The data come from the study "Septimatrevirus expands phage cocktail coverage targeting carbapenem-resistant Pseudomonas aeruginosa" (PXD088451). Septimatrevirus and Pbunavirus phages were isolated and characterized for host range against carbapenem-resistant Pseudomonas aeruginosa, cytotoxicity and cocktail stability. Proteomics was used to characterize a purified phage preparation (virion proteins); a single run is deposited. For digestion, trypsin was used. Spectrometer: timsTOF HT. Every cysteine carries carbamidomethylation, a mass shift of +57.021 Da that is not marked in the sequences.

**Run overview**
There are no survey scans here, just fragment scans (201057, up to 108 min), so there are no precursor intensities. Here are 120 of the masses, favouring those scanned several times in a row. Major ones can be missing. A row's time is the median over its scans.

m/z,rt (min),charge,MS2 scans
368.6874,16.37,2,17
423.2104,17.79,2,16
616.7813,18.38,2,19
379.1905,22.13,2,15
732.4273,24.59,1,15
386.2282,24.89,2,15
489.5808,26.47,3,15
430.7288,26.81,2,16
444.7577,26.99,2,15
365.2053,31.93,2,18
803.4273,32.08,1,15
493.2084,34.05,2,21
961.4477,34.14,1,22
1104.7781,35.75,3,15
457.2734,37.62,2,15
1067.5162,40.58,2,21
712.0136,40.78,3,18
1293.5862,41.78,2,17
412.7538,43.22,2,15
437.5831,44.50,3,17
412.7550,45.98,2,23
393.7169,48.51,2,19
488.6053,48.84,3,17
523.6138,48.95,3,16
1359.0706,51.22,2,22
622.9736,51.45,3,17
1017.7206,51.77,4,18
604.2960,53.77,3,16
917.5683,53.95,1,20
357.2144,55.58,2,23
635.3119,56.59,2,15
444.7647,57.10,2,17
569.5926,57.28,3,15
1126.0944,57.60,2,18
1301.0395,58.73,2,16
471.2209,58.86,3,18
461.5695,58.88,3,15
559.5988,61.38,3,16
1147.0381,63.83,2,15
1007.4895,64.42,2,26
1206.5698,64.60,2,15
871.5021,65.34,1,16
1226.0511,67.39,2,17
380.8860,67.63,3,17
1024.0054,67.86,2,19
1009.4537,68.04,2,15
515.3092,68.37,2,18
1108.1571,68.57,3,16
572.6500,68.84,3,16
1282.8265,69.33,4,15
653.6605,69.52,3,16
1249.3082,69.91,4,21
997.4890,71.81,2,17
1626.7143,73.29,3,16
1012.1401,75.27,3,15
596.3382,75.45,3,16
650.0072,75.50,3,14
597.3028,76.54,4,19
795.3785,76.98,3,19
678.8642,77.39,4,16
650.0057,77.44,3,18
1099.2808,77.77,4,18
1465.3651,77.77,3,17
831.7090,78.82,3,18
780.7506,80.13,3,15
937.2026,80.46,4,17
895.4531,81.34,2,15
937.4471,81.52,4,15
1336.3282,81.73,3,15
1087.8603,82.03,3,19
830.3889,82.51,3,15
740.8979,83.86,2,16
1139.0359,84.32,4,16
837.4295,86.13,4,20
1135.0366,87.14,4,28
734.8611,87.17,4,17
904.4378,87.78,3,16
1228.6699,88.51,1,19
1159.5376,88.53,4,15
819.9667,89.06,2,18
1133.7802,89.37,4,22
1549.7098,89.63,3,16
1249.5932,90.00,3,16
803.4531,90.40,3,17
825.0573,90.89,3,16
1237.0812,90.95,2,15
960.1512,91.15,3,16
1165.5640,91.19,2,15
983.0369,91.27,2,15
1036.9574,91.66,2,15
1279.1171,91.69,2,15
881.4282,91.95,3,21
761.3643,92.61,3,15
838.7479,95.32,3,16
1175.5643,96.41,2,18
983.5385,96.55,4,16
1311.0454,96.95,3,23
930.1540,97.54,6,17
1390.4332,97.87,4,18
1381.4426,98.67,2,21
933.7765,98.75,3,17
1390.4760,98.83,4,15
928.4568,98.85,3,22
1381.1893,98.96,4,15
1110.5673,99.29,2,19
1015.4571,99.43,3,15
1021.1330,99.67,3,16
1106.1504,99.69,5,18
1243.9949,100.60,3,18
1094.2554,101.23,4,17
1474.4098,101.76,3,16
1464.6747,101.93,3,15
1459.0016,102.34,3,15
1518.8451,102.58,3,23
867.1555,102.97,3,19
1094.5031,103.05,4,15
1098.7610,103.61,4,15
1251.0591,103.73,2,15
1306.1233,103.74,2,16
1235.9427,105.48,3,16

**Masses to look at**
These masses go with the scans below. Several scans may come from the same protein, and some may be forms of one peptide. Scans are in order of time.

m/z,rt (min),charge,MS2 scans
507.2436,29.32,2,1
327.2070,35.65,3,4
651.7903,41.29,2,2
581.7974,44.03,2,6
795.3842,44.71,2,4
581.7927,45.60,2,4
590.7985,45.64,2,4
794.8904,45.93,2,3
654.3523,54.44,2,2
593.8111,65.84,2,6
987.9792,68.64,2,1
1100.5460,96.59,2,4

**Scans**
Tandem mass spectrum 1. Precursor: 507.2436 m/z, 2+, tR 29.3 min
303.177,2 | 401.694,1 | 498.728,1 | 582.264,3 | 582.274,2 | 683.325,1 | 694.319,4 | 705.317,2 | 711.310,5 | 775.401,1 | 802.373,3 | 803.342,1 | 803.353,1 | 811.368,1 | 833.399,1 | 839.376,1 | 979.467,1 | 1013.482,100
Likeliest peptide: YRFDEQR, 0.90
Assigned peaks: 1013.482 = prec+; 711.310 = b5+; 694.319 = y5+; 582.264 = b4+; 303.177 = y2+; 839.376 = b6+; 833.399 = y6-NH3+; 498.728 = prec-NH3++

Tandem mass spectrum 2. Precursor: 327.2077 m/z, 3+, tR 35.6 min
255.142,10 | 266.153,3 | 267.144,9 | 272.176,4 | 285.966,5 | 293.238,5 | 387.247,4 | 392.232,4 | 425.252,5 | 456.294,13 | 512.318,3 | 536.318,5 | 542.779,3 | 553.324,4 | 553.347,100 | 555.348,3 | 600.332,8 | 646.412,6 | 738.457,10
Likeliest peptide: LGAGKPAIPR, 0.90
Assigned peaks: 553.347 = y5+; 456.294 = y4+; 738.457 = y7+; 255.142 = y2-NH3+; 425.252 = y9-NH3++; 536.318 = y5-NH3+; 272.176 = y2+

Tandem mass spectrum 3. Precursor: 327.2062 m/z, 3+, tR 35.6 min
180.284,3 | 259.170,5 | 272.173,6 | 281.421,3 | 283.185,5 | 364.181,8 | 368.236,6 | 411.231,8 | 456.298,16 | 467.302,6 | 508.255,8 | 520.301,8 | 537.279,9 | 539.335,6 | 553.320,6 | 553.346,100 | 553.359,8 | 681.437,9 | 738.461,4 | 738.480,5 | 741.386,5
The same precursor as scan 2 and at about the same time. The peaks in common include that scan's y2+, y4+, y5+ and y7+.
Likeliest peptide: LGAGKPAIPR, 0.90
Assigned peaks: 553.346 = y5+; 456.298 = y4+; 681.437 = y6+; 272.173 = y2+; 368.236 = y3-NH3+; 738.461 = y7+

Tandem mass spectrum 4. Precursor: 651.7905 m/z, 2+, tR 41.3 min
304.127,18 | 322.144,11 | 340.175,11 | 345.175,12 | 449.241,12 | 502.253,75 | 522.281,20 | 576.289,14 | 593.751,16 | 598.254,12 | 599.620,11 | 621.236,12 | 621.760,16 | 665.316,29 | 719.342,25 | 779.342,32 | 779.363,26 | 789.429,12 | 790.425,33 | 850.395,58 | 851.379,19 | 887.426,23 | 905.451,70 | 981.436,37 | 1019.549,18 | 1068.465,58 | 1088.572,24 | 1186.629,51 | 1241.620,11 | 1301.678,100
Likeliest peptide: AYSMANYPEEK, 0.99
Assigned peaks: 502.253 = y4+; 1068.465 = y9+; 850.395 = y7+; 981.436 = y8+; 665.316 = y5+; 779.363 = y6+; 304.127 = b3-H2O+; 621.236 = b6-NH3+; 322.144 = b3+

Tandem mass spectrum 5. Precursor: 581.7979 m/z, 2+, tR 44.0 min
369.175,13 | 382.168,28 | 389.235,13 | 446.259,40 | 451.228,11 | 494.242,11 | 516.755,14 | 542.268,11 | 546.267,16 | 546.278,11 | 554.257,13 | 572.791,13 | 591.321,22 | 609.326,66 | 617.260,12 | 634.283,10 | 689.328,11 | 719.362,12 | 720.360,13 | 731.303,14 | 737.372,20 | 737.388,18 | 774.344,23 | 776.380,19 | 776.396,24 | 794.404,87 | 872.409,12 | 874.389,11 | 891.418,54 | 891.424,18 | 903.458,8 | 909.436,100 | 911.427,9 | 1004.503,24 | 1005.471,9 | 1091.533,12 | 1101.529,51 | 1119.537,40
Likeliest peptide: ASLD(-h2o)GQYGLEK, 0.85
Assigned peaks: 794.404 = y7+; 609.326 = y5+; 891.418 = y8+; 446.259 = y4+; 1004.503 = y9+; 776.396 = y7-H2O+; 774.344 = b8+; 591.321 = y5-H2O+; 737.388 = y6+; 546.267 = y10++; 554.257 = b6+; 389.235 = y3+; 369.175 = b4+; 720.360 = y6-NH3+; 572.791 = prec-H2O++; 719.362 = y6-H2O+; 1091.533 = y10+; 494.242 = y9-NH3++; 874.389 = y8-NH3+

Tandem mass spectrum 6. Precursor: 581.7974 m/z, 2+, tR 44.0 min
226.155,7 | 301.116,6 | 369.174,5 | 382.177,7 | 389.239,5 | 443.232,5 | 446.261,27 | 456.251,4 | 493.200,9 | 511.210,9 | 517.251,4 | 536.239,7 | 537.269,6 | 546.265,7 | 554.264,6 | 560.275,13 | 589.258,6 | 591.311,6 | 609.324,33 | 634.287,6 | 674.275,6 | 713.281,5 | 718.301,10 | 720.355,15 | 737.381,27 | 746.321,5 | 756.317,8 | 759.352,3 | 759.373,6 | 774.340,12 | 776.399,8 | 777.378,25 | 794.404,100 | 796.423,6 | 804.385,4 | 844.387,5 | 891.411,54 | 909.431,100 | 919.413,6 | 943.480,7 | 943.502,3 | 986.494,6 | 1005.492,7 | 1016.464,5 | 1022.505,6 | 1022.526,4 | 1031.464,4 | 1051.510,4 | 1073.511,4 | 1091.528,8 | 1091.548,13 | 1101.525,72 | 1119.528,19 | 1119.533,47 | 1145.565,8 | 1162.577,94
The same precursor as scan 5 and at about the same time. A modification may sit on another residue here, which would move the fragments between the two sites. Shared peaks include scan 5's b8+, y3+, y4+, y5+, y6+, y7+, y10+ and y10++.
Likeliest peptide: AS(-h2o)LDGQYGLEK, 0.85
Assigned peaks: 794.404 = y7+; 909.431 = y8+; 1162.577 = prec+; 891.411 = y8-H2O+; 609.324 = y5+; 737.381 = y6+; 446.261 = y4+; 777.378 = y7-NH3+; 720.355 = y6-NH3+; 774.340 = b8+; 1091.528 = y10+; 776.399 = y7-H2O+; 1005.492 = y9-NH3+; 536.239 = b6-H2O+; 546.265 = y10++; 226.155 = a3+; 537.269 = y10-H2O++; 554.264 = b6+; 1022.505 = y9+; 591.311 = y5-H2O+; 301.116 = internal DGQ; 389.239 = y3+; 1016.464 = b10+; 369.174 = b4+; 1073.511 = y10-H2O+

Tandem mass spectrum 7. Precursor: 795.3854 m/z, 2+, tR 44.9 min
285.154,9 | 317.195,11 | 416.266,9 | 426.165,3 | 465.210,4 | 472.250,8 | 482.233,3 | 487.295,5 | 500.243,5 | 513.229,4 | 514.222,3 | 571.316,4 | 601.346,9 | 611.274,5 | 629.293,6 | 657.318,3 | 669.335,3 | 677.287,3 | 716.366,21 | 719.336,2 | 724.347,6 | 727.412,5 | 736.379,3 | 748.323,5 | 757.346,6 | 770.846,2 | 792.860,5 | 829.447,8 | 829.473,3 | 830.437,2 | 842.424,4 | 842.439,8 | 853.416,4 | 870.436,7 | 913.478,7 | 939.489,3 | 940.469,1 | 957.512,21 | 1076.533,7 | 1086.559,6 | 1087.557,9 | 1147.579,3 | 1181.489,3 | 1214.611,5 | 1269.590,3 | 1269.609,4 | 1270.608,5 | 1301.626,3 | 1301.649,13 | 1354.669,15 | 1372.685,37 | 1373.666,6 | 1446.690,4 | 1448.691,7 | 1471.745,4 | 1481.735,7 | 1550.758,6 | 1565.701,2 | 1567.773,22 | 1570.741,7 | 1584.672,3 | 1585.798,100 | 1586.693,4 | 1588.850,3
Likeliest peptide: NQAEAYAN(deam)GVVPEAR, 0.85
Assigned peaks: 842.439 = y8+; 472.250 = y4+; 1076.533 = y10+; 913.478 = y9+; 748.323 = b7+; 727.412 = y7+; 571.316 = y5+; 514.222 = b5+; 1147.579 = y11+; 426.165 = b4-NH3+; 677.287 = b6+

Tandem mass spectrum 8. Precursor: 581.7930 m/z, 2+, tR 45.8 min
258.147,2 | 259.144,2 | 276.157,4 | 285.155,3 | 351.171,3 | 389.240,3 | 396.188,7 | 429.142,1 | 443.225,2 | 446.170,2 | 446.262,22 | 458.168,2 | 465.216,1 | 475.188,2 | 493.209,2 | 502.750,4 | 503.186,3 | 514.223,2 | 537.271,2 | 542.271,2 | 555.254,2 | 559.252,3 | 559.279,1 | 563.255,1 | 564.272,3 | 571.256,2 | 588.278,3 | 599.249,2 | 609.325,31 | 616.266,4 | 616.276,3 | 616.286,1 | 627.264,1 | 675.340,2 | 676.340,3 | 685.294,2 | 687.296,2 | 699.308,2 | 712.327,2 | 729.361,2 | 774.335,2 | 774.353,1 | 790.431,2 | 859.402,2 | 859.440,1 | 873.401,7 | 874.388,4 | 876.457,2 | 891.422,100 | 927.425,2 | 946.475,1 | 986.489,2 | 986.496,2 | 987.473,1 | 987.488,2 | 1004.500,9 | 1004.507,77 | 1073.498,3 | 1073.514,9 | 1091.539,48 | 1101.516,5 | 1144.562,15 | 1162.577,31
Same precursor as scan 6, but 2 min later. A modification may sit on another residue here, which would move the fragments between the two sites. The peaks in common include scan 6's y3+, y4+, y5+ and y10+.
Likeliest peptide: ASLD(-h2o)GQYGLEK, 0.85
Assigned peaks: 891.422 = y8+; 1004.507 = y9+; 1091.539 = y10+; 609.325 = y5+; 1162.577 = prec+; 446.262 = y4+; 396.188 = internal LD(-h2o)GQ; 276.157 = y2+; 874.388 = y8-NH3+; 351.171 = b4-H2O+; 389.240 = y3+; 699.308 = b7-H2O+; 446.170 = internal D(-h2o)GQY; 258.147 = y2-H2O+; 986.496 = y9-H2O+; 537.271 = y10-H2O++; 987.473 = y9-NH3+

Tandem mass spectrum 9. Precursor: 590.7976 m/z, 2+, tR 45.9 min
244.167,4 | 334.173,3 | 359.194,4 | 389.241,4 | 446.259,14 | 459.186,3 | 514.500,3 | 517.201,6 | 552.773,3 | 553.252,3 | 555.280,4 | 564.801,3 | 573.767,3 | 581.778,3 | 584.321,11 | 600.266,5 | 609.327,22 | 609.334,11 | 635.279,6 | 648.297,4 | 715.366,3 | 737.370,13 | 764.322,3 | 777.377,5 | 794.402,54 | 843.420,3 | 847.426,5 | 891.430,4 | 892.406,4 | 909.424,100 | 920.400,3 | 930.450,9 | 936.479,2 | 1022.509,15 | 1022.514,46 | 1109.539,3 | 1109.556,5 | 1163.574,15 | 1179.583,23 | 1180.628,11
Against scan 5, the neutral mass is about 18.00 Da heavier. The peaks in common include scan 5's y3+, y4+, y5+, y6+ and y7+. Shifted by that mass, divided by the ion's charge: scan 5's y8+ to 909.424, y9+ to 1022.514, y10+ to 1109.539, y10++ to 555.280.
Likeliest peptide: ASLDGQYGLEK, 0.99
Assigned peaks: 909.424 = y8+; 794.402 = y7+; 1022.514 = y9+; 609.327 = y5+; 446.259 = y4+; 737.370 = y6+; 777.377 = y7-NH3+; 555.280 = y10++; 891.430 = y8-H2O+; 892.406 = y8-NH3+; 389.241 = y3+; 244.167 = a3+; 1109.539 = y10+; 334.173 = internal YGL

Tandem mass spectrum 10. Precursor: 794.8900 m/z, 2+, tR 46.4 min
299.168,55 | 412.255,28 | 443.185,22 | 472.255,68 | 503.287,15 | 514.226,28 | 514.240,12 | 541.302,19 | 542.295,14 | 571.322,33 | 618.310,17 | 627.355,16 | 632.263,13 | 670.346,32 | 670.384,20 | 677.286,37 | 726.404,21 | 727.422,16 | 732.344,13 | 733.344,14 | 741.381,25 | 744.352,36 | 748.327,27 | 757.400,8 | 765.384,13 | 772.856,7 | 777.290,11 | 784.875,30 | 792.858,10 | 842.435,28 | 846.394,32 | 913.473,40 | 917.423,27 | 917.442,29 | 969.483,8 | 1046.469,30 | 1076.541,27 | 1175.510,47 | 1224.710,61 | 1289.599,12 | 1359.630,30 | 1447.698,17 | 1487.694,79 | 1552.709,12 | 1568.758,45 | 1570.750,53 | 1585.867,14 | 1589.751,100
Against scan 7, the neutral mass is about 0.99 Da lighter. Recurring here: scan 7's b5+, b6+, b7+, y4+, y5+ and y7+.
Likeliest peptide: NQAEAYANGVVPEAR, 0.99
Assigned peaks: 472.255 = y4+; 677.286 = b6+; 571.322 = y5+; 514.226 = b5+; 748.327 = b7+; 443.185 = b4+; 670.384 = y6+; 727.422 = y7+
Another precursor seems to contribute: VQALEEANNDLENK, charge 2, m/z 793.89; its peaks: 412.255 = b4+; 503.287 = y4+; 541.302 = b5+; 618.310 = y5+; 741.381 = b7+; 846.394 = y7+; 1046.469 = y9+; 1487.694 = y13+

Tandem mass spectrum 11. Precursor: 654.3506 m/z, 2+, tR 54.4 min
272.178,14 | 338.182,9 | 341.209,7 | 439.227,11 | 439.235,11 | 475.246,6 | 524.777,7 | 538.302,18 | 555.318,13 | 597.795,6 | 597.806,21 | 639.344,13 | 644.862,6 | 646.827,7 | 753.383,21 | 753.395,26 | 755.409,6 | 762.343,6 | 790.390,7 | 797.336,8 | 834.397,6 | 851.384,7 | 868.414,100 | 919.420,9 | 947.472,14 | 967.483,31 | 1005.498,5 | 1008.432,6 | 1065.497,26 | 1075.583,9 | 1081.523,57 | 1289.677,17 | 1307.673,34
Likeliest peptide: LLNVDNTVTYR, 0.99
Assigned peaks: 868.414 = y7+; 1081.523 = y9+; 967.483 = y8+; 753.395 = y6+; 597.806 = y10++; 753.383 = b7-NH3+; 538.302 = y4+; 639.344 = y5+; 555.318 = b5+; 439.227 = y3+; 338.182 = y2+; 851.384 = y7-NH3+; 475.246 = y8-H2O++

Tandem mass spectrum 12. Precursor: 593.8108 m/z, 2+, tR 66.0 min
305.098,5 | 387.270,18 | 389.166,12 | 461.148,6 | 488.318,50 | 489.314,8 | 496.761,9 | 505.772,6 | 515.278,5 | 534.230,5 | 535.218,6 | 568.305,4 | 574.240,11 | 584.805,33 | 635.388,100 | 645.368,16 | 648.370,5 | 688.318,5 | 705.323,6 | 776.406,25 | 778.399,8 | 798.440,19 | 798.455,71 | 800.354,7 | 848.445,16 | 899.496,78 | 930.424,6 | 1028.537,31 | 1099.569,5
Likeliest peptide: SAETYFTVLR, 0.99
Assigned peaks: 635.388 = y5+; 899.496 = y7+; 798.455 = y6+; 488.318 = y4+; 584.805 = prec-H2O++; 1028.537 = y8+; 387.270 = y3+; 389.166 = b4+; 800.354 = b7+; 505.772 = y8-H2O++; 1099.569 = y9+

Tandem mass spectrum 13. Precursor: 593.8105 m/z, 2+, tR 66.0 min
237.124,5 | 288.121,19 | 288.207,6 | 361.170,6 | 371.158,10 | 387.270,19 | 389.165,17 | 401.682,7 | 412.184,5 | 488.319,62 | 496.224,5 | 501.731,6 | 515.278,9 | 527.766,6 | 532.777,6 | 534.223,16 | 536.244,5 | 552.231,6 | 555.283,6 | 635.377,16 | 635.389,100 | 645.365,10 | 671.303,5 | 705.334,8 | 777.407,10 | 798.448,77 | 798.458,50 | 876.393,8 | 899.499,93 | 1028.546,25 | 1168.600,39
Same precursor as scan 12 and at about the same time. The peaks in common include that scan's b4+, y3+, y4+, y5+, y6+, y7+ and y8+.
Likeliest peptide: SAETYFTVLR, 0.99
Assigned peaks: 635.389 = y5+; 899.499 = y7+; 798.448 = y6+; 488.319 = y4+; 1028.546 = y8+; 288.121 = b3+; 387.270 = y3+; 389.165 = b4+; 534.223 = b5-H2O+; 371.158 = b4-H2O+; 288.207 = y2+; 552.231 = b5+; 361.170 = a4+; 412.184 = internal TYF

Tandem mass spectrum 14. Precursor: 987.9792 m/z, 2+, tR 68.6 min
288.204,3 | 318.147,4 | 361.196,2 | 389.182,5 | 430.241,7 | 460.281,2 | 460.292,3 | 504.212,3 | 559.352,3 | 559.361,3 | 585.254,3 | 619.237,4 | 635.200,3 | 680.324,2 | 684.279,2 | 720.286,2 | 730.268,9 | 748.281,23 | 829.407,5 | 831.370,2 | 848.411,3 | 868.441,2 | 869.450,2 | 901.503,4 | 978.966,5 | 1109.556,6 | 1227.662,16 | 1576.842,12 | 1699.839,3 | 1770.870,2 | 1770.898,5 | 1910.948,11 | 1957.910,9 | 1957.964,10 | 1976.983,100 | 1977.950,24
Likeliest peptide: GM(ox)IADDEPASADNIVTALR, 0.99
Assigned peaks: 748.281 = b7+; 1227.662 = y12+; 730.268 = b7-H2O+; 978.966 = prec-H2O++; 1770.898 = y17+; 829.407 = y16++; 389.182 = b4+; 318.147 = b3+; 619.237 = b6+; 901.503 = y8+; 559.352 = y5+; 504.212 = b5+; 460.292 = y4+; 288.204 = y2+; 684.279 = b7-CH4SO+; 720.286 = a7+

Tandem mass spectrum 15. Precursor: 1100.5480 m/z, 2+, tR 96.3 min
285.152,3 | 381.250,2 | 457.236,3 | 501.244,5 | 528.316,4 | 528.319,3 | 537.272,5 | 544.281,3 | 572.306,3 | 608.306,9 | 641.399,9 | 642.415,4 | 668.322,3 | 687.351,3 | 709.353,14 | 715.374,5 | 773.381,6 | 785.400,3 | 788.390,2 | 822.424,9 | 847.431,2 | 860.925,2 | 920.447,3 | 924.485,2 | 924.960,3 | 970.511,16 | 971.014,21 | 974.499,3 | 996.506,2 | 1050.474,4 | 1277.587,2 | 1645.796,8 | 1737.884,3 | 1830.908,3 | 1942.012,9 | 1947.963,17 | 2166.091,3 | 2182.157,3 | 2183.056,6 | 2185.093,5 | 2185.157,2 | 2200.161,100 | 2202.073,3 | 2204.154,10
Likeliest peptide: GVSLTNNSFEDLTLTAGQVSF, 0.90
Assigned peaks: 1947.963 = b19+; 709.353 = y7+; 608.306 = y6+; 1645.796 = b16-H2O+; 773.381 = b8+; 537.272 = y5+; 572.306 = b6+; 920.447 = b9+; 1830.908 = b18-H2O+

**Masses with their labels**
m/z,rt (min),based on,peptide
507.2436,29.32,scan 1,YRFDEQR
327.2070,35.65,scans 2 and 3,LGAGKPAIPR
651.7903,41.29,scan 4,AYSMANYPEEK
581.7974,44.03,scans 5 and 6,ASLD(-h2o)GQYGLEK
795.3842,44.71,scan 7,NQAEAYAN(deam)GVVPEAR
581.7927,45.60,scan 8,ASLD(-h2o)GQYGLEK
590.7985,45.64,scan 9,ASLDGQYGLEK
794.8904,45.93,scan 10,NQAEAYANGVVPEAR
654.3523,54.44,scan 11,LLNVDNTVTYR
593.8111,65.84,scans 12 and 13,SAETYFTVLR
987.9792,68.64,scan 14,GM(ox)IADDEPASADNIVTALR
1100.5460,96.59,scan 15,GVSLTNNSFEDLTLTAGQVSF